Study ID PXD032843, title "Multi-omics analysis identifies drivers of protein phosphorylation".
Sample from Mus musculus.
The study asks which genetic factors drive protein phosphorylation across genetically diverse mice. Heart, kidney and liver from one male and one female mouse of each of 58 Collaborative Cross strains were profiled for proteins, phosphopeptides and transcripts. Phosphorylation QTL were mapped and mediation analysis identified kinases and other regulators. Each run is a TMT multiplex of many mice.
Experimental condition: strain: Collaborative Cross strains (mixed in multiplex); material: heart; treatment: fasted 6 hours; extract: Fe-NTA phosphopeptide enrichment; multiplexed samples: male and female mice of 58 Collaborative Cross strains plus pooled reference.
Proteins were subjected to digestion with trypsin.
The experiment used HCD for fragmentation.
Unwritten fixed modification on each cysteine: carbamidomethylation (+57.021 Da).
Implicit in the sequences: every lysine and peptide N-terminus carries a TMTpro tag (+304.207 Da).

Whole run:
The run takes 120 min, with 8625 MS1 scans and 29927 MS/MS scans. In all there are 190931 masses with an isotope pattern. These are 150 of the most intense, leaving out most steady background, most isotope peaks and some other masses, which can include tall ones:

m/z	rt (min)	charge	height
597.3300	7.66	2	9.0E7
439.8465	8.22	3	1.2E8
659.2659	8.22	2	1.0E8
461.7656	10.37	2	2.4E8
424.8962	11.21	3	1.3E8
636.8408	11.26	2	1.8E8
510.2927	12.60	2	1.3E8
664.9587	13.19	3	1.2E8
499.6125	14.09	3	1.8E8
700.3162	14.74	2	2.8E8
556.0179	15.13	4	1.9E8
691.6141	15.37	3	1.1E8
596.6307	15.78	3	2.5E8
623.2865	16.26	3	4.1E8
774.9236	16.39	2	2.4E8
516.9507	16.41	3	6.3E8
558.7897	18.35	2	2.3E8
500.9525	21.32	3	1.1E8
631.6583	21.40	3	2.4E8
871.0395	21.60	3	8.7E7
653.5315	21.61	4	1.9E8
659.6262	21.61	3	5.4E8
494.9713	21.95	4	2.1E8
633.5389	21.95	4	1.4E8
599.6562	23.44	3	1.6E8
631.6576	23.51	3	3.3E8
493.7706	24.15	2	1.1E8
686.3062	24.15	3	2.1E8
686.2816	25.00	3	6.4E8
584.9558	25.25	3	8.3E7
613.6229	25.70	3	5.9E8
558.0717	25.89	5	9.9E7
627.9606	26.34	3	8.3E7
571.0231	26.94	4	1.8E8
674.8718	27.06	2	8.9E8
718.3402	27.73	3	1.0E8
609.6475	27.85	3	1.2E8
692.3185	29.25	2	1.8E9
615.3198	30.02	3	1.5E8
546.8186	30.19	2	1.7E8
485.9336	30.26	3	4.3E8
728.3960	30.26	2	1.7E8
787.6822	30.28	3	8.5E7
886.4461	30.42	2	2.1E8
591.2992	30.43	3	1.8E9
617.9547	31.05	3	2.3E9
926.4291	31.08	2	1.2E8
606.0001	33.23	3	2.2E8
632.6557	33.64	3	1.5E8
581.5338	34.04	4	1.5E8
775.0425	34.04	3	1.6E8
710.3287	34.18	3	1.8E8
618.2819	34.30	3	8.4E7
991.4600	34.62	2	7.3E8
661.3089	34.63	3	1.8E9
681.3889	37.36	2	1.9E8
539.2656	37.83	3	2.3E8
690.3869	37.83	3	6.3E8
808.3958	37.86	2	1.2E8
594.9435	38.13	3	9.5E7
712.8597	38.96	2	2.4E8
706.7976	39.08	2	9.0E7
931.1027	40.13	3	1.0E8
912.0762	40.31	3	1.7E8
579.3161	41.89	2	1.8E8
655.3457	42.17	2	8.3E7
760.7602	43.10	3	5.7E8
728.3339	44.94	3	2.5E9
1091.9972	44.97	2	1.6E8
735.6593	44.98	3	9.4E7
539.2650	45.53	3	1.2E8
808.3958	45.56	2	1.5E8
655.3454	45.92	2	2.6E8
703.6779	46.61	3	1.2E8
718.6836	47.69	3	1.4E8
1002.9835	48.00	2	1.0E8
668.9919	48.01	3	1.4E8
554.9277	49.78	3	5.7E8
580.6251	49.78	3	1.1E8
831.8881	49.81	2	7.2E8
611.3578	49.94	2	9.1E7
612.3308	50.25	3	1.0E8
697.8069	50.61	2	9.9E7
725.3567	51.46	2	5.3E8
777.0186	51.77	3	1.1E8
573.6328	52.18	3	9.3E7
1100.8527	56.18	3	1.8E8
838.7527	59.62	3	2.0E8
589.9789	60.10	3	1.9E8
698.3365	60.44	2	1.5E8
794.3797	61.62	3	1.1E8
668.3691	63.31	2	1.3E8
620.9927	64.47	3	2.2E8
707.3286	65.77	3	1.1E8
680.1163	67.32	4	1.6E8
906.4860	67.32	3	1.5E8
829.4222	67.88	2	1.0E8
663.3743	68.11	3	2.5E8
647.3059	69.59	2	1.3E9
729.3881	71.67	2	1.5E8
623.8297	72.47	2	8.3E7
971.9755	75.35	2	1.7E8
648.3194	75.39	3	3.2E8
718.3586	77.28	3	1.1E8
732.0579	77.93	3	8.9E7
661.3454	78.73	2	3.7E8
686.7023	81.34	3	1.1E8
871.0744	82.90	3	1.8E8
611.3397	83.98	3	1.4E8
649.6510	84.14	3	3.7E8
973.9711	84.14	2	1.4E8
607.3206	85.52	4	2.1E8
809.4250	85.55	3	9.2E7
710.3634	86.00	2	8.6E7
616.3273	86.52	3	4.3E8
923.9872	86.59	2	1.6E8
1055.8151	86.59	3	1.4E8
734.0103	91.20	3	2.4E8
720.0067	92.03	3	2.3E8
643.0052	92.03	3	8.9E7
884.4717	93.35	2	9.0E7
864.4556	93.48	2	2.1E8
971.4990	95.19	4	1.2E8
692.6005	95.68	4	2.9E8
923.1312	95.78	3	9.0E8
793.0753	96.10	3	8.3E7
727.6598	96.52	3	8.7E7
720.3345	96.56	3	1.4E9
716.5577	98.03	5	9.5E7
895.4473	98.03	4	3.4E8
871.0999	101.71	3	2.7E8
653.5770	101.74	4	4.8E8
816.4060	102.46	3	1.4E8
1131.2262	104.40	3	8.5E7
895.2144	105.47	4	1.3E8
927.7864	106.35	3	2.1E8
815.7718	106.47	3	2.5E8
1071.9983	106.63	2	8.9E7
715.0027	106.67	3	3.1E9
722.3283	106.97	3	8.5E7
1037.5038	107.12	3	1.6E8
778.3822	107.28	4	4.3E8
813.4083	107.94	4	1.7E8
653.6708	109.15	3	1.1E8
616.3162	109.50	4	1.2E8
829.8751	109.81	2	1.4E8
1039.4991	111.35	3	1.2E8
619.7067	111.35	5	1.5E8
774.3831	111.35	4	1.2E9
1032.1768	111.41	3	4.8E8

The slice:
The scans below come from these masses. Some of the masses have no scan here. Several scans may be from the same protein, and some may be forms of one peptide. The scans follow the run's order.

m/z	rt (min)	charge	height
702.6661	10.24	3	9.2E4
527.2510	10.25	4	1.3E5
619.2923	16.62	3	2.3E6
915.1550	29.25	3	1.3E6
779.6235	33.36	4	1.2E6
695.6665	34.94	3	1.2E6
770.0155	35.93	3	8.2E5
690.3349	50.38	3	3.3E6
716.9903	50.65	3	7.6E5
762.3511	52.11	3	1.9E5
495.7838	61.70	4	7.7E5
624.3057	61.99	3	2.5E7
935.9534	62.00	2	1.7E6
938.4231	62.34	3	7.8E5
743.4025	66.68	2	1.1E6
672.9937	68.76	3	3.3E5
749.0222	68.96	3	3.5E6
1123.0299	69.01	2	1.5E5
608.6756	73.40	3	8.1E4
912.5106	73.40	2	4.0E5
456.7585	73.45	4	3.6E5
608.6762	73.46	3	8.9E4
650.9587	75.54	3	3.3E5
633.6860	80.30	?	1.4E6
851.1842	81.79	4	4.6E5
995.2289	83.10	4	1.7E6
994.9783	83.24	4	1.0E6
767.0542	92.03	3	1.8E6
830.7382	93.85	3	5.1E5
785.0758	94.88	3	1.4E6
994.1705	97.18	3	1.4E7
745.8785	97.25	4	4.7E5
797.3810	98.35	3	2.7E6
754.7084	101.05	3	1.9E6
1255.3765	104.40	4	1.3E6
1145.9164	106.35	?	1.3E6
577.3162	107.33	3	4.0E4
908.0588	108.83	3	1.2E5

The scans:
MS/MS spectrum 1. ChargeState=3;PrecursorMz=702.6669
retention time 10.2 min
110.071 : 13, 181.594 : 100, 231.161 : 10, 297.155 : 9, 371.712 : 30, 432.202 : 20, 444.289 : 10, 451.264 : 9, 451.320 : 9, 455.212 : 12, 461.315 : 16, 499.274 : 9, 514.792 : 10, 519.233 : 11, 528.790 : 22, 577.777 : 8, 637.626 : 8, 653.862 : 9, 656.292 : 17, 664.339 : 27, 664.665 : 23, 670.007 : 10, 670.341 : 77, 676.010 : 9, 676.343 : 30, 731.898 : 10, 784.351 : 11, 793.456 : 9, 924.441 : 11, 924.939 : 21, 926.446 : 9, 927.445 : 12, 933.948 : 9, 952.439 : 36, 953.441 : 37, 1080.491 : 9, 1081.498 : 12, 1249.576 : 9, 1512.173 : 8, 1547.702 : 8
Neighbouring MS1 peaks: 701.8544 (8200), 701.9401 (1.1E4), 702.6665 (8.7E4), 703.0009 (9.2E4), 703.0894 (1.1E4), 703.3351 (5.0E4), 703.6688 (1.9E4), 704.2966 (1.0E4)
Proposed sequence: RPS[+79.9663]DSVQPAQHSPCR
ID confidence: high
Protein: Rhotekin (Rtkn, Q8C6B2)
Annotated peaks: immonium H at 110.071, b1(2+) at 231.161, internal QPA at 297.155, b4-98(2+) at 371.712, y3 at 432.202, b5-18(2+) at 455.212, b1 at 461.315, y4 at 519.233, b7-98(2+) at 528.790, b7(2+) at 577.777, y5 at 656.292, precursor-98(3+) at 670.007, y6 at 784.351, y8 at 952.439, y8+i at 953.441, y9 at 1080.491, y9+i at 1081.498, y11-17 at 1249.576, y14-98 at 1547.702

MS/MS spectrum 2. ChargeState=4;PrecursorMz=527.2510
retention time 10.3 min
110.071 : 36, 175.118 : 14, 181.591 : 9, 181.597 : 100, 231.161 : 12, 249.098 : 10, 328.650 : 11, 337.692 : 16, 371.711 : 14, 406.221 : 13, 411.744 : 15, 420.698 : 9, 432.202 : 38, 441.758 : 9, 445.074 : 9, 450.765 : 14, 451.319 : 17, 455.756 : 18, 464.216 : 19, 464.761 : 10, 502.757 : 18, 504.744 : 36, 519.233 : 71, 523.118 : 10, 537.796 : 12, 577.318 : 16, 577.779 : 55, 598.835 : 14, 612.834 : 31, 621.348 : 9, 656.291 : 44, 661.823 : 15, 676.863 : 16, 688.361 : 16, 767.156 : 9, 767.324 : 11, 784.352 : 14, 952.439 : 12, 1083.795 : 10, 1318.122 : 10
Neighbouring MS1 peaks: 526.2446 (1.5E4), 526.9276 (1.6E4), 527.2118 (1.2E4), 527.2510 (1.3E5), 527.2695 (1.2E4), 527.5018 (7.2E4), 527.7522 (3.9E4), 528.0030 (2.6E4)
The same neutral mass as scan 1, in a different charge state and at about the same time. Recurring here: scan 1's b1(2+), b7(2+), y3, y4, y5, y6 and y8.
Proposed sequence: RPS[+79.9663]DSVQPAQHSPCR
ID confidence: high
Protein: Rhotekin (Rtkn, Q8C6B2)
Annotated peaks: immonium H at 110.071, y1 at 175.118, b1(2+) at 231.161, y5(2+) at 328.650, b4-98(2+) at 371.711, b4(2+) at 420.698, y3 at 432.202, b5(2+) at 464.216, b6-98(2+) at 464.761, precursor-98(4+) at 502.757, b6-18(2+) at 504.744, y4 at 519.233, b8-98(2+) at 577.318, b7(2+) at 577.779, b9-98(2+) at 612.834, y5 at 656.291, b9(2+) at 661.823, b10-98(2+) at 676.863, y6-17 at 767.324, y6 at 784.352, y8 at 952.439

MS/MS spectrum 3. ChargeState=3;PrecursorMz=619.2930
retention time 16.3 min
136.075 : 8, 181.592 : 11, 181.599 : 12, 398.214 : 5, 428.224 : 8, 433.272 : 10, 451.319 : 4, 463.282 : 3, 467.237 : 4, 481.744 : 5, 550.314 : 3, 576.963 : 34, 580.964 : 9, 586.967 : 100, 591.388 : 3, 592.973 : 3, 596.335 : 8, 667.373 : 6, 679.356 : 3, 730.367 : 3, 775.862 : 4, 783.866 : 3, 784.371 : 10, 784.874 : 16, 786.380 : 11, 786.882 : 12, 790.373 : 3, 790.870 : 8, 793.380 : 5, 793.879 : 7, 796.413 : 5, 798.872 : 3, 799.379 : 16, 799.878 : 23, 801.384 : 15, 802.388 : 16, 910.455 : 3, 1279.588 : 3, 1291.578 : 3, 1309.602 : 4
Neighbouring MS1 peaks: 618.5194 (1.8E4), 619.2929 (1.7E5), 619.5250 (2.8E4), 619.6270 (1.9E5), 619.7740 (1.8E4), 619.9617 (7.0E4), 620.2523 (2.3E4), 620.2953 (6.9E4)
Proposed sequence: QYAENYTRPS[+79.9663]SR
ID confidence: low
Competing matches: QYAENYTRPSS[+79.9663]R [very low]; QYAENYT[+79.9663]RPSSR [very low]
Protein: Leucine-rich repeat flightless-interacting protein 2 (Lrrfip2, A0A668KLE1)
Annotated peaks for the leading candidate: immonium Y at 136.075, y4-98 at 428.224, b1 at 433.272, y8-98(2+) at 481.744, b2 at 596.335, b3 at 667.373, b4 at 796.413, b5 at 910.455

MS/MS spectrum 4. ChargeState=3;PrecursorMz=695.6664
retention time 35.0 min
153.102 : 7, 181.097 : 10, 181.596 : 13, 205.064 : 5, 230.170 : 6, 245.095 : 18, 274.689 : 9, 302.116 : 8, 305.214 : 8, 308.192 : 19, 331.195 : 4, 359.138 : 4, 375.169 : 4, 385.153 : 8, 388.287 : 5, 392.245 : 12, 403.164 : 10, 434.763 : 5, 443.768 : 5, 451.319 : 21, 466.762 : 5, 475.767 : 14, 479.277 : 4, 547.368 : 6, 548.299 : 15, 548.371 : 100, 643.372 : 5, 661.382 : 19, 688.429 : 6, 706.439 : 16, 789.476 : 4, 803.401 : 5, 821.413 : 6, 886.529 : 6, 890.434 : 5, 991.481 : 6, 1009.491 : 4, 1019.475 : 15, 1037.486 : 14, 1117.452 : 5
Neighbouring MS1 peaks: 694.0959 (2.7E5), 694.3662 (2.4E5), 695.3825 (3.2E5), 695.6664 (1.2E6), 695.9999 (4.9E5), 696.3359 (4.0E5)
Proposed sequence: SSS[+79.9663]LCSEPM[+15.9949]GTPK
ID confidence: fairly high
Protein: Leucine-rich repeat flightless-interacting protein 2 (Lrrfip2, A0A668KLE1)
Annotated peaks: internal M[+15.9949]G at 205.064, internal PM[+15.9949] at 245.095, y2(2+) at 274.689, internal PM[+15.9949]G at 302.116, tag ion at 305.214, b1 at 392.245, internal PM[+15.9949]GT at 403.164, y6-64(2+) at 443.768, y1 at 451.319, y6-18(2+) at 466.762, y6(2+) at 475.767, b2 at 479.277, b3-98 at 548.299, y2 at 548.371, b4-98 at 661.382, y4-18 at 688.429, y4 at 706.439, y5-64 at 789.476, b5-98 at 821.413, y6-64 at 886.529, b7-98 at 1037.486, b7-18 at 1117.452

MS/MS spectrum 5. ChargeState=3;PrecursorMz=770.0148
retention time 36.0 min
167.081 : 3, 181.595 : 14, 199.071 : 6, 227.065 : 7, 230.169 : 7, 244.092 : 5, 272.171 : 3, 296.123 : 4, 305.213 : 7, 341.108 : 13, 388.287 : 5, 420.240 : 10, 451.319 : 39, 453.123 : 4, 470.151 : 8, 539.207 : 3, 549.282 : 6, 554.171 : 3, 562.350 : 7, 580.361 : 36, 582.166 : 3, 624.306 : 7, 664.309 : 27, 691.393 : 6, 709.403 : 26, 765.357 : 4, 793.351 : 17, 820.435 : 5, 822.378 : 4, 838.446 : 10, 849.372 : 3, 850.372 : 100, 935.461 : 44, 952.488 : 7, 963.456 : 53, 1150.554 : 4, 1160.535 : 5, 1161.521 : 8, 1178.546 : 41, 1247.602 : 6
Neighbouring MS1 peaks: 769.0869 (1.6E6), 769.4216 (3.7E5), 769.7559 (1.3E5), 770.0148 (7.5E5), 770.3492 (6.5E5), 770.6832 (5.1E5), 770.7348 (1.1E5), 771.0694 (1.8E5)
Proposed sequence: DEDEGIPS[+79.9663]ENEEEK
ID confidence: high
Protein: A-kinase anchor protein 13 (Akap13, E9Q394)
Annotated peaks: internal EN at 244.092, tag ion at 305.213, b1 at 420.240, y1 at 451.319, b2 at 549.282, y2-18 at 562.350, y2 at 580.361, y8-98(2+) at 624.306, b3 at 664.309, y3-18 at 691.393, y3 at 709.403, a4 at 765.357, b4 at 793.351, y4-18 at 820.435, a5 at 822.378, y4 at 838.446, b5 at 850.372, y5-17 at 935.461, y5 at 952.488, b6 at 963.456, y7-98 at 1150.554, y8-98 at 1247.602

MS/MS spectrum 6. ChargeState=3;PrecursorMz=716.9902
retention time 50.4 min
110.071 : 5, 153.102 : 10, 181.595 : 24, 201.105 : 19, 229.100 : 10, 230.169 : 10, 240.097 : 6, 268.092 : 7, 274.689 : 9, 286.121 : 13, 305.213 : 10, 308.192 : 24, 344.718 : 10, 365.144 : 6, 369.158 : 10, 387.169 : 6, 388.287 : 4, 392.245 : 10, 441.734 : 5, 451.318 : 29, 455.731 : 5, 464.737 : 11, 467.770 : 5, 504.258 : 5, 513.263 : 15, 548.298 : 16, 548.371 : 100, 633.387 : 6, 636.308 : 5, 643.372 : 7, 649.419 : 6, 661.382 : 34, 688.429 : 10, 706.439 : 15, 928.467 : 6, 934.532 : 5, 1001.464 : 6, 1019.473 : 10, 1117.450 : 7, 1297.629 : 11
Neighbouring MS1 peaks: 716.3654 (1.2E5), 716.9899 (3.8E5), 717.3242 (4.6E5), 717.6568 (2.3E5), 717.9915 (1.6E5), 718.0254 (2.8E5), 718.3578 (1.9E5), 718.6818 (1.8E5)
Compared with scan 4, the neutral mass is about 63.97 Da heavier. Shared peaks include scan 4's b1, y1, y2, y2(2+) and y4.
Proposed sequence: SSS[+79.9663]LCS[+79.9663]EPMGTPK
ID confidence: medium
Competing matches: SS[+79.9663]SLCS[+79.9663]EPMGTPK [very low]
Protein: Leucine-rich repeat flightless-interacting protein 2 (Lrrfip2, A0A668KLE1)
Annotated peaks for the leading candidate: internal PM-28 at 201.105, internal PM at 229.100, y2(2+) at 274.689, internal PMG at 286.121, tag ion at 305.213, y4-18(2+) at 344.718, internal PMGT at 387.169, b1 at 392.245, y1 at 451.318, y6(2+) at 467.770, b3-98 at 548.298, y2 at 548.371, y3 at 649.419, b4-98 at 661.382, y4-18 at 688.429, y4 at 706.439, y6 at 934.532, b7-98 at 1117.450

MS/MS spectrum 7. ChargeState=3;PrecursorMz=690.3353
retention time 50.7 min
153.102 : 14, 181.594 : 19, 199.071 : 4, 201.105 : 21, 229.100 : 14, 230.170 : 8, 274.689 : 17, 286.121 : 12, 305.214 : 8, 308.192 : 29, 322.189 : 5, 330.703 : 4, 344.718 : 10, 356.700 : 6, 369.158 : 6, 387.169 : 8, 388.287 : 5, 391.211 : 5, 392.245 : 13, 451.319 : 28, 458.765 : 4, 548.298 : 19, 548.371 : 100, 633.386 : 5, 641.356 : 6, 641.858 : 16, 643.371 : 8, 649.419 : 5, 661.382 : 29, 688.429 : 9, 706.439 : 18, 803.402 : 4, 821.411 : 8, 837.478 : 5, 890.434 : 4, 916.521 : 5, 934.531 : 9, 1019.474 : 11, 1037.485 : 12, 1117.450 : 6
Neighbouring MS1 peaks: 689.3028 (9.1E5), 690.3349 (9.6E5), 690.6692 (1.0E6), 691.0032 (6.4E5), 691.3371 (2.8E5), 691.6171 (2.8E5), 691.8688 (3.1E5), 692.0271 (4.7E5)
Against scan 4, this peptide measures about 15.99 Da lighter. Recurring here: that scan's b1, y1, y2, y2(2+) and y4.
Proposed sequence: SSS[+79.9663]LCSEPMGTPK
ID confidence: medium
Competing matches: SS[+79.9663]SLCSEPMGTPK [very low]
Protein: Leucine-rich repeat flightless-interacting protein 2 (Lrrfip2, A0A668KLE1)
Annotated peaks for the leading candidate: internal PM-28 at 201.105, internal PM at 229.100, y2(2+) at 274.689, internal PMG at 286.121, tag ion at 305.214, y4-18(2+) at 344.718, internal PMGT at 387.169, b1 at 392.245, y1 at 451.319, y6-18(2+) at 458.765, b3-98 at 548.298, y2 at 548.371, y3 at 649.419, b4-98 at 661.382, y4-18 at 688.429, y4 at 706.439, b5-98 at 821.411, y5 at 837.478, y6-18 at 916.521, y6 at 934.531, b7-98 at 1037.485, b7-18 at 1117.450

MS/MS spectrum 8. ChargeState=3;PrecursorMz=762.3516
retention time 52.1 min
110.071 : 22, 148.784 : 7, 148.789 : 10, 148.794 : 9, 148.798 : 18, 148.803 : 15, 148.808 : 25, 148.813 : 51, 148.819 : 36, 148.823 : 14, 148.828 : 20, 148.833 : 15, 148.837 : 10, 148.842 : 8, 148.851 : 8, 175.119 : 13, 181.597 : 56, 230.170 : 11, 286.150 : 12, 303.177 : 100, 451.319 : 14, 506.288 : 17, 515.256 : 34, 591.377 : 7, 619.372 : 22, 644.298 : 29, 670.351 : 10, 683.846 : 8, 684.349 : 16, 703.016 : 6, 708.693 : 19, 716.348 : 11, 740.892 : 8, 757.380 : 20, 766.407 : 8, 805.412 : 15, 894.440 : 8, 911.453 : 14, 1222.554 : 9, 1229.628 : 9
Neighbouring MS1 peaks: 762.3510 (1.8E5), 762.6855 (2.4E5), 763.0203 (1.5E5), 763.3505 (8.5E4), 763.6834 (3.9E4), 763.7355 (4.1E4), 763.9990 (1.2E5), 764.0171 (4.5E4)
Proposed sequence: NSLM[+15.9949]S[+79.9663]LSEEHLEPDQR
ID confidence: low
Competing matches: NSLM[+15.9949]SLS[+79.9663]EEHLEPDQR [very low]
Protein: A-kinase anchor protein 13 (Akap13, E9Q394)
Annotated peaks for the leading candidate: immonium H at 110.071, y1 at 175.119, y2-17 at 286.150, y2 at 303.177, b2 at 506.288, y4 at 515.256, a3 at 591.377, b3 at 619.372, y5 at 644.298, y6 at 757.380, b4 at 766.407, y7 at 894.440

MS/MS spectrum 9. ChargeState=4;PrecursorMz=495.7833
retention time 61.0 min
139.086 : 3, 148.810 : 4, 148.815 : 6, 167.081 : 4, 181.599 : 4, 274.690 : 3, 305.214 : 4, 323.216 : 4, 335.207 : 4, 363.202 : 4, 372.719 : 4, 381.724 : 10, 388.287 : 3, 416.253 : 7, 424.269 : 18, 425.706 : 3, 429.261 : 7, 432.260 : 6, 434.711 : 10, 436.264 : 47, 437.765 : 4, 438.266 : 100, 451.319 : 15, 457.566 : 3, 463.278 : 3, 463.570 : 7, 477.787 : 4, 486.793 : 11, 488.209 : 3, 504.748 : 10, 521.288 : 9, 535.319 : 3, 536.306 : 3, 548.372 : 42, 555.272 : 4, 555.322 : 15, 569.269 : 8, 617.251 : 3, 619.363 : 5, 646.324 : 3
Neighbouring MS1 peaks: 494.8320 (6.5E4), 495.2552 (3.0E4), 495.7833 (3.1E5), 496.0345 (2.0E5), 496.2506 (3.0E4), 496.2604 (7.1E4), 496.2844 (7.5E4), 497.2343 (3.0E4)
Proposed sequence: REATLPPVS[+79.9663]PPK
ID confidence: high
Protein: Eukaryotic translation initiation factor 4 gamma 1 (Eif4g1, Q6NZJ6)
Annotated peaks: y2(2+) at 274.690, tag ion at 305.214, y3(2+) at 323.216, b4-18(2+) at 372.719, b4(2+) at 381.724, b5-18(2+) at 429.261, b5(2+) at 438.266, y1 at 451.319, b6-18(2+) at 477.787, b6(2+) at 486.793, b7(2+) at 535.319, y2 at 548.372, b9-98(2+) at 619.363

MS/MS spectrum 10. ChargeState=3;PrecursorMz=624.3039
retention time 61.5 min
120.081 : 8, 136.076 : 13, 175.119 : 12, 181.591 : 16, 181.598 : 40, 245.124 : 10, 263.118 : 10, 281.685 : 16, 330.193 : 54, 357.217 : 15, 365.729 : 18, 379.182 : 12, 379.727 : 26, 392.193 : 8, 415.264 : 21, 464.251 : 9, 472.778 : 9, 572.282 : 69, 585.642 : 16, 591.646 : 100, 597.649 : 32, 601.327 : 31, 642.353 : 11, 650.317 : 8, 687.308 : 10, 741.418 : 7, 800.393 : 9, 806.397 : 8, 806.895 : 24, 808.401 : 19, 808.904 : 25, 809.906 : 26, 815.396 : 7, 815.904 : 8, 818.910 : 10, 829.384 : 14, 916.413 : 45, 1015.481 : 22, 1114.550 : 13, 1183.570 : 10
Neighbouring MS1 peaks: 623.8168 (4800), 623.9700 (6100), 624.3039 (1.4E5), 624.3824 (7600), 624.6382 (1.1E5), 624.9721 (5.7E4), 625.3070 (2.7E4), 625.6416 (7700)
Proposed sequence: RES[+79.9663]VVSAADYFSR
ID confidence: high
Protein: Leucine-rich repeat flightless-interacting protein 2 (Lrrfip2, A0A668KLE1)
Annotated peaks: immonium F at 120.081, immonium Y at 136.076, y1 at 175.119, y2-17 at 245.124, b3-98(2+) at 330.193, b3(2+) at 379.182, b4-98(2+) at 379.727, y3-17 at 392.193, b6-98(2+) at 472.778, y4 at 572.282, precursor-98(3+) at 591.646, b9-98(2+) at 601.327, b9(2+) at 650.317, y5 at 687.308, y7 at 829.384, y8 at 916.413, y9 at 1015.481, y10 at 1114.550, y11-98 at 1183.570

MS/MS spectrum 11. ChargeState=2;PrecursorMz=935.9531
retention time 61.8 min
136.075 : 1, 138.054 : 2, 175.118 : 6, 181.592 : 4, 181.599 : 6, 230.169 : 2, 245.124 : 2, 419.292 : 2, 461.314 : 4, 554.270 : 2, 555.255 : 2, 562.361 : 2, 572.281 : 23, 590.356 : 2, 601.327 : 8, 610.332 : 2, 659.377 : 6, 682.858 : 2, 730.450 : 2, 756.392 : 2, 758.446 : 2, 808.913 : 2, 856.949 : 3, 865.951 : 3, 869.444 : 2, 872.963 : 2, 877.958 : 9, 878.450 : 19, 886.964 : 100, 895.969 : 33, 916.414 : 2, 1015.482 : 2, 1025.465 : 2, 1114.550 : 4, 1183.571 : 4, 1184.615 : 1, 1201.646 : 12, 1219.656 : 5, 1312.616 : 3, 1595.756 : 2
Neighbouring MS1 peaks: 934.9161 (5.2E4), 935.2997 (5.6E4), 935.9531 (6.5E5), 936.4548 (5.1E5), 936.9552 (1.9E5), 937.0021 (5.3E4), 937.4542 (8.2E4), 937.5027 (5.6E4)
Same neutral mass as scan 10, at another charge and at about the same time. Recurring here: scan 10's y1, y4, y8, y9 and y10.
Proposed sequence: RES[+79.9663]VVSAADYFSR
ID confidence: high
Protein: Leucine-rich repeat flightless-interacting protein 2 (Lrrfip2, A0A668KLE1)
Annotated peaks: immonium Y at 136.075, y1 at 175.118, y2-17 at 245.124, b1 at 461.314, y4-18 at 554.270, y4-17 at 555.255, a2 at 562.361, y4 at 572.281, b2 at 590.356, b9-98(2+) at 601.327, b3-98 at 659.377, b10-98(2+) at 682.858, b11-98(2+) at 756.392, b4-98 at 758.446, precursor-98(2+) at 886.964, y8 at 916.414, y9 at 1015.482, y10 at 1114.550, y11-98 at 1183.571, b9-98 at 1201.646, y12-98 at 1312.616

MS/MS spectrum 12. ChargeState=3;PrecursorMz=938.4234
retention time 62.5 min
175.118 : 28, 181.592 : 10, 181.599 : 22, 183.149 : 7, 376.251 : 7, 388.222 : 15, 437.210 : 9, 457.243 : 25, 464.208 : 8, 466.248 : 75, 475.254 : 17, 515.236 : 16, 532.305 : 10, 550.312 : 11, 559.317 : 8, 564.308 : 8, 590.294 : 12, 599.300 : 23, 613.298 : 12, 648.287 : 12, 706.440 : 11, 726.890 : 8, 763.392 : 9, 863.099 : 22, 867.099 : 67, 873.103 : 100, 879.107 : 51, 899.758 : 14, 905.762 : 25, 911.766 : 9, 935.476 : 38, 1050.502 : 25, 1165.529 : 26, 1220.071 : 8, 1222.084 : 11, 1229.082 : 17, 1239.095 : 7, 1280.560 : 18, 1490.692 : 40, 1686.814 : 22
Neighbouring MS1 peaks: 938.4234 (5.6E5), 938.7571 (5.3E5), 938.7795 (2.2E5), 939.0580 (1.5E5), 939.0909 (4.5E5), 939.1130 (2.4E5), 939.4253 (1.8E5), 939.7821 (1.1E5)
Proposed sequence: ASSS[+79.9663]RSS[+79.9663]PVPIDDDTASIVSSDR
ID confidence: medium
Competing matches: ASS[+79.9663]SRSS[+79.9663]PVPIDDDTASIVSSDR [very low]; ASSS[+79.9663]RS[+79.9663]SPVPIDDDTASIVSSDR [very low]; AS[+79.9663]SSRSS[+79.9663]PVPIDDDTASIVSSDR [very low]
Protein: Leucine-rich repeat flightless-interacting protein 2 (Lrrfip2, A0A668KLE1)
Annotated peaks for the leading candidate: y1 at 175.118, b1 at 376.251, b5-98(2+) at 388.222, b5(2+) at 437.210, y4 at 464.208, b7-98(2+) at 515.236, b3-18 at 532.305, b3 at 550.312, b9-98(2+) at 613.298, y7 at 763.392, precursor-98(3+) at 905.762, y9 at 935.476, y10 at 1050.502, y11 at 1165.529, y12 at 1280.560, y14 at 1490.692, y16 at 1686.814

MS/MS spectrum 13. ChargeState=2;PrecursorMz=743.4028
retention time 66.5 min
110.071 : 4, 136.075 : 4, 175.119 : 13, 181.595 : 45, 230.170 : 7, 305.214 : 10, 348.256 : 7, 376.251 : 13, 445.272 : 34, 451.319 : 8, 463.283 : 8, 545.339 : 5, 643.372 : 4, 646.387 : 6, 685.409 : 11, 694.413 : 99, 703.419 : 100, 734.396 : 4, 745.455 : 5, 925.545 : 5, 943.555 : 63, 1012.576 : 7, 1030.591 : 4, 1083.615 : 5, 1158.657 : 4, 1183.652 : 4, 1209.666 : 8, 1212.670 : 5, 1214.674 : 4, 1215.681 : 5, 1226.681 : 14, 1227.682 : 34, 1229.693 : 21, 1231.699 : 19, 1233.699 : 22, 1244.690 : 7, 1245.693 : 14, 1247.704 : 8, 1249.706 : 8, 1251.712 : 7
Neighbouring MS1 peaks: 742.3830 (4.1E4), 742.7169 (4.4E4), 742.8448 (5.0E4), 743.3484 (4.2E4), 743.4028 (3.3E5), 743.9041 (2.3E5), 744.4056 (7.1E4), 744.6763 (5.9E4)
Proposed sequence: AS[+79.9663]PTVTSGLLR
ID confidence: fairly high
Protein: Leucine-rich repeat flightless-interacting protein 2 (Lrrfip2, A0A668KLE1)
Annotated peaks: y1 at 175.119, tag ion at 305.214, a1 at 348.256, b1 at 376.251, b2-98 at 445.272, y5 at 545.339, b4-98 at 643.372, y6 at 646.387, precursor-98(2+) at 694.413, precursor-18(2+) at 734.396, y7 at 745.455, y9-18 at 925.545, y9 at 943.555, y10-98 at 1012.576

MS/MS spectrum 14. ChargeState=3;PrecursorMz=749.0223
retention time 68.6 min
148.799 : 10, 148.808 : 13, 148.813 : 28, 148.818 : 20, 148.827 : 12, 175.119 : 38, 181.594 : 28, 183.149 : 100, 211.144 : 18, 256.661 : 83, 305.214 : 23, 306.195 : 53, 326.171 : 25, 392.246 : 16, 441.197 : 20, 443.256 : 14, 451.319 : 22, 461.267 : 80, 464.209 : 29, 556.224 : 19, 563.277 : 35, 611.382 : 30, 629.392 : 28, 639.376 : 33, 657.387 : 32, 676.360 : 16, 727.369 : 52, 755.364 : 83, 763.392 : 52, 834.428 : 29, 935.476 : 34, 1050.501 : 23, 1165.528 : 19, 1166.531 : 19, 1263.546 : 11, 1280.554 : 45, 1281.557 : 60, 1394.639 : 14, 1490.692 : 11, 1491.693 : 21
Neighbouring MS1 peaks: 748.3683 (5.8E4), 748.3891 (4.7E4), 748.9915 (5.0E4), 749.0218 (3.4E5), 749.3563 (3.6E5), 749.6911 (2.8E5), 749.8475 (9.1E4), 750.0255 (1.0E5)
Proposed sequence: SS[+79.9663]PVPIDDDTASIVSSDR
ID confidence: high
Protein: Leucine-rich repeat flightless-interacting protein 2 (Lrrfip2, A0A668KLE1)
Annotated peaks: y1 at 175.119, internal PI-28 at 183.149, internal PI at 211.144, tag ion at 305.214, internal PID at 326.171, b1 at 392.246, internal PIDD at 441.197, b2-98 at 461.267, y4 at 464.209, internal PIDDD at 556.224, y5 at 563.277, b4-98 at 657.387, y6 at 676.360, a4 at 727.369, b4 at 755.364, y7 at 763.392, y8 at 834.428, y9 at 935.476, y10 at 1050.501, y11 at 1165.528, y11+i at 1166.531, y12 at 1280.554, y12+i at 1281.557, y14 at 1490.692

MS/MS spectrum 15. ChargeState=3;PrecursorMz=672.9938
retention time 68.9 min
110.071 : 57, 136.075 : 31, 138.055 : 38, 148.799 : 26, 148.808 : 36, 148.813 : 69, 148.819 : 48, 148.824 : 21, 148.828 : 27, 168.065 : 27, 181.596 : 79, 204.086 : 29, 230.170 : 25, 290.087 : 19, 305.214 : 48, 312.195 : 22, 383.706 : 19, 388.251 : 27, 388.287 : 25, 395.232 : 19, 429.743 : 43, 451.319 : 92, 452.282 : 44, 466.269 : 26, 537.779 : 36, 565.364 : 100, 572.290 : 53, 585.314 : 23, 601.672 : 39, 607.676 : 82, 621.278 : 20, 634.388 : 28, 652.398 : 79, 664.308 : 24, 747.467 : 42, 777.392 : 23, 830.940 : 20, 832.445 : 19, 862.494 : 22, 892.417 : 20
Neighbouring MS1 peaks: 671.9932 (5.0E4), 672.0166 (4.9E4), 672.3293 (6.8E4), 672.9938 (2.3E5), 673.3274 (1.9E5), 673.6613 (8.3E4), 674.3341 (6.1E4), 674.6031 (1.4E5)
Proposed sequence: FLSHS[+79.9663]TDS[+79.9663]LNK
ID confidence: high
Protein: A-kinase anchor protein 13 (Akap13, E9Q394)
Annotated peaks: immonium H at 110.071, tag ion at 305.214, b4(2+) at 395.232, b5-98(2+) at 429.743, y1 at 451.319, b1 at 452.282, b7-98(2+) at 537.779, b2 at 565.364, b8-98(2+) at 621.278, b3-18 at 634.388, b3 at 652.398, y4-98 at 747.467, y5-98 at 862.494

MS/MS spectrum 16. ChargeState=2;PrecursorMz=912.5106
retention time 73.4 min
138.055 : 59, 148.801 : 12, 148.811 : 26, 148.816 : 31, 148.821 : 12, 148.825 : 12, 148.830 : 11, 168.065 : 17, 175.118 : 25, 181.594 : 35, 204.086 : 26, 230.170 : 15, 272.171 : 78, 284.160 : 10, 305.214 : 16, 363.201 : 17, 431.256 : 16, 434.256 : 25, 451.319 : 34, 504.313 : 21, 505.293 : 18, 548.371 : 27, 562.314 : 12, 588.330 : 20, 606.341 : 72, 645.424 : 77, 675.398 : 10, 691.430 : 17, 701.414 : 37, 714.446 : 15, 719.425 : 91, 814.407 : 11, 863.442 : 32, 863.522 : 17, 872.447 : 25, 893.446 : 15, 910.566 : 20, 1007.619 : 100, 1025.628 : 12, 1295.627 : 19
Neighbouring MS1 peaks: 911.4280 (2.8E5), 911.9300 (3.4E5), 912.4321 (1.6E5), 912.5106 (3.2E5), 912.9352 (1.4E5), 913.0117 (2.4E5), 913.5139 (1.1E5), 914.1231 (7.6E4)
Proposed sequence: EATLPPVS[+79.9663]PPK
ID confidence: high
Protein: Eukaryotic translation initiation factor 4 gamma 1 (Eif4g1, Q6NZJ6)
Annotated peaks: tag ion at 305.214, b1 at 434.256, y1 at 451.319, y7-98(2+) at 504.313, b2 at 505.293, y2 at 548.371, b3-18 at 588.330, b3 at 606.341, y3 at 645.424, a4 at 691.430, b4-18 at 701.414, y4-98 at 714.446, b4 at 719.425, precursor-98(2+) at 863.522, y6-98 at 910.566, y7-98 at 1007.619

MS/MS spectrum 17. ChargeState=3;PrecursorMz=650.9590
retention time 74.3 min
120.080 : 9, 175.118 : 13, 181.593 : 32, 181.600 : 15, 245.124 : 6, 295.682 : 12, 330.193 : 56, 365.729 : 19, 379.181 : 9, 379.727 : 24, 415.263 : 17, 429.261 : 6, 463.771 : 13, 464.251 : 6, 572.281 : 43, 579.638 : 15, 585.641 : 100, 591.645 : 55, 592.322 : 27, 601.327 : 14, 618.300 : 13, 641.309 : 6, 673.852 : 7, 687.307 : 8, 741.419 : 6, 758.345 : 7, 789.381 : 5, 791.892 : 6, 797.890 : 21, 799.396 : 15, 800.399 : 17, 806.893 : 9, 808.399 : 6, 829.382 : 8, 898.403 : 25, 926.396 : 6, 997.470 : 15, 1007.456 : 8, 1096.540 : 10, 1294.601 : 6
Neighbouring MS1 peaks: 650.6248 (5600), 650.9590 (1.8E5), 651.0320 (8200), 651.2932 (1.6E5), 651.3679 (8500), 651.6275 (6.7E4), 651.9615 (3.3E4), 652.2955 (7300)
Against scan 10, this peptide measures about 79.97 Da heavier. Shared peaks include scan 10's b3(2+), y1, y4, y5 and y7.
Proposed sequence: RES[+79.9663]VVS[+79.9663]AADYFSR
ID confidence: high
Protein: Leucine-rich repeat flightless-interacting protein 2 (Lrrfip2, A0A668KLE1)
Annotated peaks: immonium F at 120.080, y1 at 175.118, y2-17 at 245.124, b2(2+) at 295.682, b3-98(2+) at 330.193, b3(2+) at 379.181, b4-98(2+) at 379.727, b5-98(2+) at 429.261, y4 at 572.281, precursor-98(3+) at 618.300, b9-98(2+) at 641.309, y5 at 687.307, y6 at 758.345, y7 at 829.382, y8-98 at 898.403, y9-98 at 997.470, y10-98 at 1096.540

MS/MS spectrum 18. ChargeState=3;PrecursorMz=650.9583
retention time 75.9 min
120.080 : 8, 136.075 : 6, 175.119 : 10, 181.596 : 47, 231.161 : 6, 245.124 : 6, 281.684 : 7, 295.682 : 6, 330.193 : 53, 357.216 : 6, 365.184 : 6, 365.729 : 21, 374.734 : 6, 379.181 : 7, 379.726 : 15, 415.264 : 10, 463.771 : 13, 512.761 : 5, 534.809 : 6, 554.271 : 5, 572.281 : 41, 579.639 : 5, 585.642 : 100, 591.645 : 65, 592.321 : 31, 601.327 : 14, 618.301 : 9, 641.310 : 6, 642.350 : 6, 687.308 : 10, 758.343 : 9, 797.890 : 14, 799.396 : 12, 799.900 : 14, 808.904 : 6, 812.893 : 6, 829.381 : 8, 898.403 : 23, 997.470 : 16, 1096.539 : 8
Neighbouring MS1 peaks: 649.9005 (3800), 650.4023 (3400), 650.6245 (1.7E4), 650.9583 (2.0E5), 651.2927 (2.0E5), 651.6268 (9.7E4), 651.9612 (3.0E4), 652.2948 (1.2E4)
The same precursor as scan 17, but 2 min later. The peaks in common include scan 17's b2(2+), b3(2+), y1, y4, y5, y6 and y7.
Proposed sequence: RES[+79.9663]VVS[+79.9663]AADYFSR
ID confidence: high
Protein: Leucine-rich repeat flightless-interacting protein 2 (Lrrfip2, A0A668KLE1)
Annotated peaks: immonium F at 120.080, immonium Y at 136.075, y1 at 175.119, b1(2+) at 231.161, y2-17 at 245.124, b2(2+) at 295.682, b3-98(2+) at 330.193, b3(2+) at 379.181, b4-98(2+) at 379.726, b6-98(2+) at 512.761, y4-18 at 554.271, y4 at 572.281, precursor-98(3+) at 618.301, b9-98(2+) at 641.310, y5 at 687.308, y6 at 758.343, y7 at 829.381, y8-98 at 898.403, y9-98 at 997.470, y10-98 at 1096.539

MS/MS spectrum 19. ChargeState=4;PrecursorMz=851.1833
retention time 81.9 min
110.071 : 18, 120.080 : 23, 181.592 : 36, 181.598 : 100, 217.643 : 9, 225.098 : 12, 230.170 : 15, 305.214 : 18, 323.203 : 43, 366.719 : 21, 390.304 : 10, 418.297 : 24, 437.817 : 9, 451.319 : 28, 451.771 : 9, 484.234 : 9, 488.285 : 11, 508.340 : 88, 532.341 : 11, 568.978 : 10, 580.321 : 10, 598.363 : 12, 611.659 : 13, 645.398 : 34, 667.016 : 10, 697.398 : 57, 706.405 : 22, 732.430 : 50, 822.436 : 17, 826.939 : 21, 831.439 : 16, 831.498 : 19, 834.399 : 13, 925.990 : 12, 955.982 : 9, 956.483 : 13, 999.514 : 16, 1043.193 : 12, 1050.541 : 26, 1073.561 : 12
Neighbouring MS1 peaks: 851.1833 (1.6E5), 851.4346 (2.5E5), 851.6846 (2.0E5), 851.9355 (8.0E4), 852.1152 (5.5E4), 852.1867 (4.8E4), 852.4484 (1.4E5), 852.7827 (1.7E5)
Proposed sequence: INSSGKES[+79.9663]PGSSEFFQEAVSHGK
ID confidence: high
Protein: Mesoderm induction early response protein 1 (Mier1, Q5UAK0)
Annotated peaks: immonium H at 110.071, immonium F at 120.080, internal SH at 225.098, tag ion at 305.214, y3(2+) at 323.203, y4(2+) at 366.719, a1 at 390.304, b1 at 418.297, y1 at 451.319, y6(2+) at 451.771, y2 at 508.340, b2 at 532.341, y8(2+) at 580.321, b6(2+) at 598.363, y3 at 645.398, b8-98(2+) at 697.398, b4 at 706.405, y4 at 732.430, y5 at 831.498, b13-98(2+) at 925.990, y15(2+) at 955.982, y15(2+)+i at 956.483, b14-98(2+) at 999.514

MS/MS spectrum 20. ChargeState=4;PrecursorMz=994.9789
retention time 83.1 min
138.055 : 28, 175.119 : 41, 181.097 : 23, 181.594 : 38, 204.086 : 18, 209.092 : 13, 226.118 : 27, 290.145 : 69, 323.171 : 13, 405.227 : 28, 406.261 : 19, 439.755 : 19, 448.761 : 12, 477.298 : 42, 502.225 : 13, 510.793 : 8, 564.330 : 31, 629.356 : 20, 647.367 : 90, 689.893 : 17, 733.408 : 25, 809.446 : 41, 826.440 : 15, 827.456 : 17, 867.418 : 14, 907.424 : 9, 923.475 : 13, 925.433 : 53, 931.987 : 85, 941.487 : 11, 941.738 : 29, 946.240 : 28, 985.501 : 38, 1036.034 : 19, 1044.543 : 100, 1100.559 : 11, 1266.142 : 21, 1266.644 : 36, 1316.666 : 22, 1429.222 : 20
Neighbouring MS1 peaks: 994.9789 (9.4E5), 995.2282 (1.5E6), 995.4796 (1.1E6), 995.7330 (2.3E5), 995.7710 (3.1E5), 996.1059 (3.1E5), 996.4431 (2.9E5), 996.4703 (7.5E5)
Proposed sequence: TAST[+79.9663]PT[+79.9663]PPQTGGSLEPQPNGESPQVAVIIRPDDR
ID confidence: fairly high
Protein: Eukaryotic translation initiation factor 4 gamma 1 (Eif4g1, Q6NZJ6)
Annotated peaks: y1 at 175.119, internal PQ at 226.118, y2 at 290.145, internal PPQ at 323.171, b1 at 406.261, b2 at 477.298, y4 at 502.225, b3 at 564.330, b4-98 at 647.367, y12(2+) at 689.893, y13(2+) at 733.408, y15(2+) at 826.440, y17-17(2+) at 923.475, b6-98 at 925.433, y17(2+) at 931.987, y28(3+) at 985.501, y19-17(2+) at 1036.034, y19(2+) at 1044.543, y20-17(2+) at 1100.559, y24(2+) at 1266.142, y24(2+)+i at 1266.644, y25(2+) at 1316.666, y27(2+) at 1429.222

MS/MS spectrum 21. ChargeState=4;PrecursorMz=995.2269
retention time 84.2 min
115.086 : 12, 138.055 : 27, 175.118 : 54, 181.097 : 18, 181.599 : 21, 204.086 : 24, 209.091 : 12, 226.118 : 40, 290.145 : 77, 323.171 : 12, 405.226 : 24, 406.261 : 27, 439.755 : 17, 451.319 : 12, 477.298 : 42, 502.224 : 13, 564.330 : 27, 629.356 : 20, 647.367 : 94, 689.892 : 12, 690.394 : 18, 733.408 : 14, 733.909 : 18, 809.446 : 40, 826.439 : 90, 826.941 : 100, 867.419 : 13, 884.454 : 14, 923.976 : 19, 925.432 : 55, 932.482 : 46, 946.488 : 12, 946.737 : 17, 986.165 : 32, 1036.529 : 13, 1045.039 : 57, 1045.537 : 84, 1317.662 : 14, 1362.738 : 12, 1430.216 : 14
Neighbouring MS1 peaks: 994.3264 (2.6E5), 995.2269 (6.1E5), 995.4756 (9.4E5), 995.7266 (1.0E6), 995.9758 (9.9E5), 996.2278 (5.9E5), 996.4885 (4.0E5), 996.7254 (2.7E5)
Against scan 20, the neutral mass is about 0.99 Da heavier. Recurring here: scan 20's b2, b3, y1, y2, y4, y12(2+), y13(2+) and y15(2+). Moved by the same mass, divided by the ion's charge: that scan's y17(2+) to 932.482, y19(2+) to 1045.039.
Proposed sequence: TAST[+79.9663]PTPPQT[+79.9663]GGSLEPQPN[+0.9840]GESPQVAVIIRPDDR
ID confidence: fairly high
Protein: Eukaryotic translation initiation factor 4 gamma 1 (Eif4g1, Q6NZJ6)
Annotated peaks: y1 at 175.118, internal PQ at 226.118, y2 at 290.145, internal PPQ at 323.171, b1 at 406.261, b2 at 477.298, y4 at 502.224, b3 at 564.330, b4-98 at 647.367, y12(2+) at 689.892, y12(2+)+i at 690.394, y13(2+) at 733.408, y13(2+)+i at 733.909, y15(2+) at 826.439, y15(2+)+i at 826.941, b6-18 at 925.432, y17(2+) at 932.482, y19-17(2+) at 1036.529, y19(2+) at 1045.039, y19(2+)+i at 1045.537

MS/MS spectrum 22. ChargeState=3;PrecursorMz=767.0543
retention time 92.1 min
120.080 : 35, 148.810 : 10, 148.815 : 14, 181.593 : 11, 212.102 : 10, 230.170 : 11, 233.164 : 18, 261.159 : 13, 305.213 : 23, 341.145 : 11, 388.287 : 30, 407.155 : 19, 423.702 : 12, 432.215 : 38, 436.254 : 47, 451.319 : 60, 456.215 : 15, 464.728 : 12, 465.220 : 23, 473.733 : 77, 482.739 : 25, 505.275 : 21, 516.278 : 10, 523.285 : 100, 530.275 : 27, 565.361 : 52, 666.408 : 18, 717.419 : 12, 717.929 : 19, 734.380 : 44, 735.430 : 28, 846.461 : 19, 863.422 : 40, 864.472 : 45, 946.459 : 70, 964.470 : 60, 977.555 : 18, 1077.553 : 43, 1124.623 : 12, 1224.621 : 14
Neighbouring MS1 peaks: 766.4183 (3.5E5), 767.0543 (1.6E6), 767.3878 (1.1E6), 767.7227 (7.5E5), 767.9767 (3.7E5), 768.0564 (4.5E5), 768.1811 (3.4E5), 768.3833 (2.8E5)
Proposed sequence: MSPNETLFLES[+79.9663]TNK
ID confidence: high
Protein: Ras-related GTP-binding protein C (Rragc, Q99K70)
Annotated peaks: immonium F at 120.080, internal PN at 212.102, internal LF-28 at 233.164, internal LF at 261.159, tag ion at 305.213, internal PNE at 341.145, b1 at 436.254, y1 at 451.319, b2-18 at 505.275, b2 at 523.285, y2 at 565.361, y3 at 666.408, b4 at 734.380, y4-98 at 735.430, b5 at 863.422, y5-98 at 864.472, b6-18 at 946.459, b6 at 964.470, y6-98 at 977.555, b7 at 1077.553, y7-98 at 1124.623, b8 at 1224.621

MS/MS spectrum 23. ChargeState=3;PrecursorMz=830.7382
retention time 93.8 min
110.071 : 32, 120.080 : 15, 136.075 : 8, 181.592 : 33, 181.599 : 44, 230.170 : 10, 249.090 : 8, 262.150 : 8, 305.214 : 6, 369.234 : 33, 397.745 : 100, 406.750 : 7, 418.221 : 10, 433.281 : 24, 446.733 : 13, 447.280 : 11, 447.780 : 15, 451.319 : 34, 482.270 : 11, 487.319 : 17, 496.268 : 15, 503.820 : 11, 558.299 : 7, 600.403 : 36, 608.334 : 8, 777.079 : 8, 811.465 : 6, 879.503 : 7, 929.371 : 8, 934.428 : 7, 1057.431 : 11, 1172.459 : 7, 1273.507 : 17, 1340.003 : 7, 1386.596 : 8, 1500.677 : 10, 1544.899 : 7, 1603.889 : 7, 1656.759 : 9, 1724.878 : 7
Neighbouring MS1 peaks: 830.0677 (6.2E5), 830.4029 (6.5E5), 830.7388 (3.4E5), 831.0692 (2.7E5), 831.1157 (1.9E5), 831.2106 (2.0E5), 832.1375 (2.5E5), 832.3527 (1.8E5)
Proposed sequence: LS[+79.9663]IHGVLLTDQGTYGCESR
ID confidence: high
Protein: Obscurin-like protein 1 (Obsl1, D3YYU8)
Annotated peaks: immonium H at 110.071, immonium Y at 136.075, y2 at 262.150, tag ion at 305.214, b4-98(2+) at 369.234, b5-98(2+) at 397.745, b4(2+) at 418.221, b5(2+) at 446.733, b6-98(2+) at 447.280, b2-98 at 487.319, b6(2+) at 496.268, b7-98(2+) at 503.820, b3-98 at 600.403, b13-98(2+) at 811.465, y8 at 929.371, y9 at 1057.431, y10 at 1172.459, y11 at 1273.507, y12 at 1386.596

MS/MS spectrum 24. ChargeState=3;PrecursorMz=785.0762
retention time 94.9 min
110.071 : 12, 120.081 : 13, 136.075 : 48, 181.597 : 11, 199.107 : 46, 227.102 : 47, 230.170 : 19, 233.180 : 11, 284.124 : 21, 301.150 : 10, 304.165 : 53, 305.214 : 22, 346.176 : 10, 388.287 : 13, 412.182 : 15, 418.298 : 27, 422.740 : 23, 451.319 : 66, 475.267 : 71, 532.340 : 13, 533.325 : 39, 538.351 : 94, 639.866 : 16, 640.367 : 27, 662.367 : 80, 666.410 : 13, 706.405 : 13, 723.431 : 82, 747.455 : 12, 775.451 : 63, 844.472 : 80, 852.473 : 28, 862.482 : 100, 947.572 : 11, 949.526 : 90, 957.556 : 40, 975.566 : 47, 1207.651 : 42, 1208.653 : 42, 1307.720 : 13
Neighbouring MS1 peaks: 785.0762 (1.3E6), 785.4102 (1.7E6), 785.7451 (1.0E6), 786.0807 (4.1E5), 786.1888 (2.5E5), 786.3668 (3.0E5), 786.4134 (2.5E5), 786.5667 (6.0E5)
Proposed sequence: IDELSLYS[+79.9663]VPEGQSK
ID confidence: fairly high
Protein: MICOS complex subunit Mic26 (Apoo, Q9DCZ4)
Annotated peaks: immonium Y at 136.075, internal PE-28 at 199.107, internal PE at 227.102, internal PEG at 284.124, tag ion at 305.214, internal PEGQ at 412.182, b1 at 418.298, y1 at 451.319, y6(2+) at 475.267, b2 at 533.325, y2 at 538.351, b3 at 662.367, y3 at 666.410, y4-17 at 706.405, y4 at 723.431, a4 at 747.455, b4 at 775.451, b5-18 at 844.472, y5 at 852.473, b5 at 862.482, a6 at 947.572, y6 at 949.526, b6-18 at 957.556, b6 at 975.566, b8-98 at 1207.651, b8-98+i at 1208.653

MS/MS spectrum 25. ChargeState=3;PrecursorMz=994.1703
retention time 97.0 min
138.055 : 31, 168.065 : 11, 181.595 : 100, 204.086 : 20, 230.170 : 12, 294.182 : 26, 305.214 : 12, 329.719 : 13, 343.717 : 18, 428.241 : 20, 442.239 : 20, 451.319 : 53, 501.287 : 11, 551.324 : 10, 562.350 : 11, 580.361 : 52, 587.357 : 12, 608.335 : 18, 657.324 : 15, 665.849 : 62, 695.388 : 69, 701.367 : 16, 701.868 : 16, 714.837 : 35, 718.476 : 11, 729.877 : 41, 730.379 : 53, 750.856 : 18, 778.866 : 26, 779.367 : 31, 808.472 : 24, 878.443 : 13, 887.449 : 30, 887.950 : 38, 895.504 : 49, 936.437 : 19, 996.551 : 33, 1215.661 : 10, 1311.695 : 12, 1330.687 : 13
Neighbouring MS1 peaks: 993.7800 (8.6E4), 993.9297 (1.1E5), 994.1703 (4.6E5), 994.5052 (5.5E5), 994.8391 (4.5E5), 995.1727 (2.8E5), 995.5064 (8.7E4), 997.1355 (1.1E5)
Proposed sequence: RGS[+79.9663]VVSEVDDAGISDLTSLDEK
ID confidence: high
Protein: Leucine-rich repeat flightless-interacting protein 2 (Lrrfip2, A0A668KLE1)
Annotated peaks: b3-98(2+) at 294.182, tag ion at 305.214, b4-98(2+) at 343.717, b5(2+) at 442.239, y1 at 451.319, b7-98(2+) at 501.287, y2-18 at 562.350, y2 at 580.361, b3-98 at 587.357, b9-98(2+) at 608.335, b9(2+) at 657.324, b10-98(2+) at 665.849, y3 at 695.388, b11-98(2+) at 701.367, b11-98(2+)+i at 701.868, b10(2+) at 714.837, b12-98(2+) at 729.877, b12-98(2+)+i at 730.379, b12(2+) at 778.866, b12(2+)+i at 779.367, y4 at 808.472, b15-98(2+) at 887.449, b15-98(2+)+i at 887.950, y5 at 895.504, b15(2+) at 936.437, y6 at 996.551, b9-98 at 1215.661, y9 at 1311.695, b10-98 at 1330.687

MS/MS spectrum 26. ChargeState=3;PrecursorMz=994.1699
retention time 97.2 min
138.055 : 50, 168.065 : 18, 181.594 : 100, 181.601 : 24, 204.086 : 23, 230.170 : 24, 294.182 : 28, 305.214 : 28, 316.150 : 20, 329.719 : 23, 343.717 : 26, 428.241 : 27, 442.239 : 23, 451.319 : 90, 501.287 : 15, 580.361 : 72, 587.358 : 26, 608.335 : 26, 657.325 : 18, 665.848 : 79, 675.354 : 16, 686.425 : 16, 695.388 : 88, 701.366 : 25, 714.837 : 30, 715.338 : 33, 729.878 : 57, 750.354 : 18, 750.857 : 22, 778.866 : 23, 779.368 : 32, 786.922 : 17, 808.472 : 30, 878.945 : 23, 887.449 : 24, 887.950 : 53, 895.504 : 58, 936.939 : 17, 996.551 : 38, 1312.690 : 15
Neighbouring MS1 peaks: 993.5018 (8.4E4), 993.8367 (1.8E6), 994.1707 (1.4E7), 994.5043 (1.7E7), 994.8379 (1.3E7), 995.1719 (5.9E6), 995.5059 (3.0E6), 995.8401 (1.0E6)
Same precursor as scan 25 and at about the same time. Recurring here: that scan's b10(2+), b12(2+), y1, y2, y3, y4, y5 and y6.
Proposed sequence: RGS[+79.9663]VVSEVDDAGISDLTSLDEK
ID confidence: high
Protein: Leucine-rich repeat flightless-interacting protein 2 (Lrrfip2, A0A668KLE1)
Annotated peaks: b3-98(2+) at 294.182, tag ion at 305.214, internal VSE at 316.150, b4-98(2+) at 343.717, b5(2+) at 442.239, y1 at 451.319, b7-98(2+) at 501.287, y2 at 580.361, b3-98 at 587.358, b9-98(2+) at 608.335, b9(2+) at 657.325, b10-98(2+) at 665.848, b4-98 at 686.425, y3 at 695.388, b11-98(2+) at 701.366, b10(2+) at 714.837, b10(2+)+i at 715.338, b12-98(2+) at 729.878, b11(2+) at 750.354, b11(2+)+i at 750.857, b12(2+) at 778.866, b12(2+)+i at 779.368, y4 at 808.472, b15-98(2+) at 887.449, y5 at 895.504, y6 at 996.551

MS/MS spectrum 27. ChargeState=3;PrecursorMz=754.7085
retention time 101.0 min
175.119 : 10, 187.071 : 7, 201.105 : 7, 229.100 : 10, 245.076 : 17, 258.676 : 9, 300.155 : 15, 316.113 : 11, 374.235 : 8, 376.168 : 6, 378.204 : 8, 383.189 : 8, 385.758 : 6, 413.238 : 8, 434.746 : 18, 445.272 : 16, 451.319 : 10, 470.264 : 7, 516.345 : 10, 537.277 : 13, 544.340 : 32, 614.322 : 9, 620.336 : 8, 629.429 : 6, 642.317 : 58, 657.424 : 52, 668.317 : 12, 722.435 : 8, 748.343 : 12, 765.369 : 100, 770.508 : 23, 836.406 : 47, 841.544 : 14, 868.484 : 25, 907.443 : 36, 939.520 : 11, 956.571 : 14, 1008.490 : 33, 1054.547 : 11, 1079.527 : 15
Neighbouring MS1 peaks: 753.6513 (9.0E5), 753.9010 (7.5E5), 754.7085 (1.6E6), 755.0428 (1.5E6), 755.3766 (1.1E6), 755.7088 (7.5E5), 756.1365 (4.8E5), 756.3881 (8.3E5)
Proposed sequence: S[+79.9663]AVLLADEATAAPMFTNR
ID confidence: high
Protein: A-kinase anchor protein 13 (Akap13, E9Q394)
Annotated peaks: y1 at 175.119, internal AD at 187.071, internal PM-28 at 201.105, internal PM at 229.100, internal DE at 245.076, internal LAD at 300.155, internal ADE at 316.113, internal PMF at 376.168, y6(2+) at 383.189, internal LLAD at 413.238, b2-98 at 445.272, y4 at 537.277, b3-98 at 544.340, a3 at 614.322, b3 at 642.317, b4-98 at 657.424, y5 at 668.317, y6-17 at 748.343, y6 at 765.369, b5-98 at 770.508, y7 at 836.406, b6-98 at 841.544, b5 at 868.484, y8 at 907.443, b6 at 939.520, b7-98 at 956.571, y9 at 1008.490, b7 at 1054.547, y10 at 1079.527

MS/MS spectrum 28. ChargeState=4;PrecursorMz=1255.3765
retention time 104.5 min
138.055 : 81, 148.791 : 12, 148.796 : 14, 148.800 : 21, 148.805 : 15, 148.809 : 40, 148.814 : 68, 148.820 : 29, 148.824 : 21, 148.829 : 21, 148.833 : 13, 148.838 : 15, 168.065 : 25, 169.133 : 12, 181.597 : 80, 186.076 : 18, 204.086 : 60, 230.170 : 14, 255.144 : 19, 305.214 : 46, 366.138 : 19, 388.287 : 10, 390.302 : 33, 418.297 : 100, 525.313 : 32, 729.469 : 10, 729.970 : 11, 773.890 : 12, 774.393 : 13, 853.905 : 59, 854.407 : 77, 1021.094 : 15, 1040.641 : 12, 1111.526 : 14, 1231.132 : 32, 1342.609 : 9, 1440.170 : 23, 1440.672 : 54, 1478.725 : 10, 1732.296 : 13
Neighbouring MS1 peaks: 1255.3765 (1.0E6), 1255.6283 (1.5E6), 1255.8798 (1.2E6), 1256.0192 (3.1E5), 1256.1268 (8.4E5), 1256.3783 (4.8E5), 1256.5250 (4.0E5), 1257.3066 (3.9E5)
Proposed sequence: unidentified

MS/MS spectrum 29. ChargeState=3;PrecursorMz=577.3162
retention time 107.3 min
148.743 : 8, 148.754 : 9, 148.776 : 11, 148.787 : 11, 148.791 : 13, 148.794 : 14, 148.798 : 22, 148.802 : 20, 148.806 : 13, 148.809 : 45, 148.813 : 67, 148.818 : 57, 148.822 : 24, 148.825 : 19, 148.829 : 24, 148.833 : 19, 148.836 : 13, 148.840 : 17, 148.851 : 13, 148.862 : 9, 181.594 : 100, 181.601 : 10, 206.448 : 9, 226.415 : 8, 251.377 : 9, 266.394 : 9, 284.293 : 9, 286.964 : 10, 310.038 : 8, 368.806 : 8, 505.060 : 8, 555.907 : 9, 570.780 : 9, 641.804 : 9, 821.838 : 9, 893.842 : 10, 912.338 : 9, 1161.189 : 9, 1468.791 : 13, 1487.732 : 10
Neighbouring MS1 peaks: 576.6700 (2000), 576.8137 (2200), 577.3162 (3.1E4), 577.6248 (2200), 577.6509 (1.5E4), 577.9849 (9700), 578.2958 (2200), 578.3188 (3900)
Proposed sequence: none found

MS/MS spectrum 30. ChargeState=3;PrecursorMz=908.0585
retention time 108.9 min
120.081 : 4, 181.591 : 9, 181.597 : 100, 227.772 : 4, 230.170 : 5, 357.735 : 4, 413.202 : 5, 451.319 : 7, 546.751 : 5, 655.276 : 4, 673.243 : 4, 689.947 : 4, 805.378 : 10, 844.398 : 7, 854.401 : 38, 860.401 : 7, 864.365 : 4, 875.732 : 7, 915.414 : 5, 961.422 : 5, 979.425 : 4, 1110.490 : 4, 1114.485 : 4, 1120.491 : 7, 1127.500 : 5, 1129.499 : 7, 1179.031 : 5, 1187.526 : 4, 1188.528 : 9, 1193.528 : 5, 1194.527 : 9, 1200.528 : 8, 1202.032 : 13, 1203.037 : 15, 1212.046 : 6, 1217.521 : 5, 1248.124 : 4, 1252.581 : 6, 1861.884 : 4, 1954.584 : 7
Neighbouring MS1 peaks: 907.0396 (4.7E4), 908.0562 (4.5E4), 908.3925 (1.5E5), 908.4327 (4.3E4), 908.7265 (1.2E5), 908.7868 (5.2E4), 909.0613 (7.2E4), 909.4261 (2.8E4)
Proposed sequence: unidentified

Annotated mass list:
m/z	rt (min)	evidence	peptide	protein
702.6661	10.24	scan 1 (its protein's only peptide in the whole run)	RPS[+79.9663]DSVQPAQHSPCR	Rtkn (rests on one peptide)
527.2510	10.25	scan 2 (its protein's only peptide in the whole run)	RPS[+79.9663]DSVQPAQHSPCR	Rtkn (rests on one peptide)
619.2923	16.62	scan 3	QYAENYTRPS[+79.9663]SR (site uncertain)	Lrrfip2
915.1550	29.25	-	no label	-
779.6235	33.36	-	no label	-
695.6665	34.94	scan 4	SSS[+79.9663]LCSEPM[+15.9949]GTPK	Lrrfip2
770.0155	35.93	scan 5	DEDEGIPS[+79.9663]ENEEEK	Akap13
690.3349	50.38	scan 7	SSS[+79.9663]LCSEPMGTPK (site uncertain)	Lrrfip2
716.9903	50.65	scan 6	SSS[+79.9663]LCS[+79.9663]EPMGTPK (site uncertain)	Lrrfip2
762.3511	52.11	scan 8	NSLM[+15.9949]S[+79.9663]LSEEHLEPDQR (site uncertain)	Akap13
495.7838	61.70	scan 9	REATLPPVS[+79.9663]PPK	Eif4g1
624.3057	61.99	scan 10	RES[+79.9663]VVSAADYFSR	Lrrfip2
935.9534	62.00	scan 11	RES[+79.9663]VVSAADYFSR	Lrrfip2
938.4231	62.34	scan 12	ASSS[+79.9663]RSS[+79.9663]PVPIDDDTASIVSSDR (site uncertain)	Lrrfip2
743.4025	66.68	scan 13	AS[+79.9663]PTVTSGLLR	Lrrfip2
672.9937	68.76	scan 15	FLSHS[+79.9663]TDS[+79.9663]LNK	Akap13
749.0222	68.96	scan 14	SS[+79.9663]PVPIDDDTASIVSSDR	Lrrfip2
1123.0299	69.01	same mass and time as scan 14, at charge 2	SS[+79.9663]PVPIDDDTASIVSSDR	Lrrfip2
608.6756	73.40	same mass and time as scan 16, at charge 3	EATLPPVS[+79.9663]PPK	Eif4g1
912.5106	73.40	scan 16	EATLPPVS[+79.9663]PPK	Eif4g1
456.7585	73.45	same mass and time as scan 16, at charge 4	EATLPPVS[+79.9663]PPK	Eif4g1
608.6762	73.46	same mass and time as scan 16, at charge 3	EATLPPVS[+79.9663]PPK	Eif4g1
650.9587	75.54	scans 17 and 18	RES[+79.9663]VVS[+79.9663]AADYFSR	Lrrfip2
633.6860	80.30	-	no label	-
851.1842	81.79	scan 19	INSSGKES[+79.9663]PGSSEFFQEAVSHGK	Mier1
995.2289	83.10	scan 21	TAST[+79.9663]PTPPQT[+79.9663]GGSLEPQPN[+0.9840]GESPQVAVIIRPDDR	Eif4g1
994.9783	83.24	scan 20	TAST[+79.9663]PT[+79.9663]PPQTGGSLEPQPNGESPQVAVIIRPDDR	Eif4g1
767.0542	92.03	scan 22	MSPNETLFLES[+79.9663]TNK	Rragc
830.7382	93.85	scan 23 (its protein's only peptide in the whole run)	LS[+79.9663]IHGVLLTDQGTYGCESR	Obsl1 (rests on one peptide)
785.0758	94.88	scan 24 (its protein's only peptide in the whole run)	IDELSLYS[+79.9663]VPEGQSK	Apoo (rests on one peptide)
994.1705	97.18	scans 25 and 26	RGS[+79.9663]VVSEVDDAGISDLTSLDEK	Lrrfip2
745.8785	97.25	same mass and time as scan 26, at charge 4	RGS[+79.9663]VVSEVDDAGISDLTSLDEK	Lrrfip2
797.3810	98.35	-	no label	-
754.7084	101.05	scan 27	S[+79.9663]AVLLADEATAAPMFTNR	Akap13
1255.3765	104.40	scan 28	no label	-
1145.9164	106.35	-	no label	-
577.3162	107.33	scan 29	no label	-
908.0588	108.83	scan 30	no label	-

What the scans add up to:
- Scans 3, 4, 6, 7, 10, 11, 12, 13, 14, 17, 18, 25 and 26: 7 peptides of Leucine-rich repeat flightless-interacting protein 2 (Lrrfip2, A0A668KLE1). These scans cover residues 173-185, 190-200, 231-253, 259-271, 275-296 and 300-311 of its 722 residues.
- Scans 5, 8, 15 and 27: 4 peptides of A-kinase anchor protein 13 (Akap13, E9Q394). These scans cover residues 1607-1622, 1839-1856, 1888-1898 and 2301-2314 of its 2776 residues.
- Scans 9, 16, 20 and 21: 3 peptides of Eukaryotic translation initiation factor 4 gamma 1 (Eif4g1, Q6NZJ6). These scans cover residues 209-242 and 1223-1234 of its 1600 residues.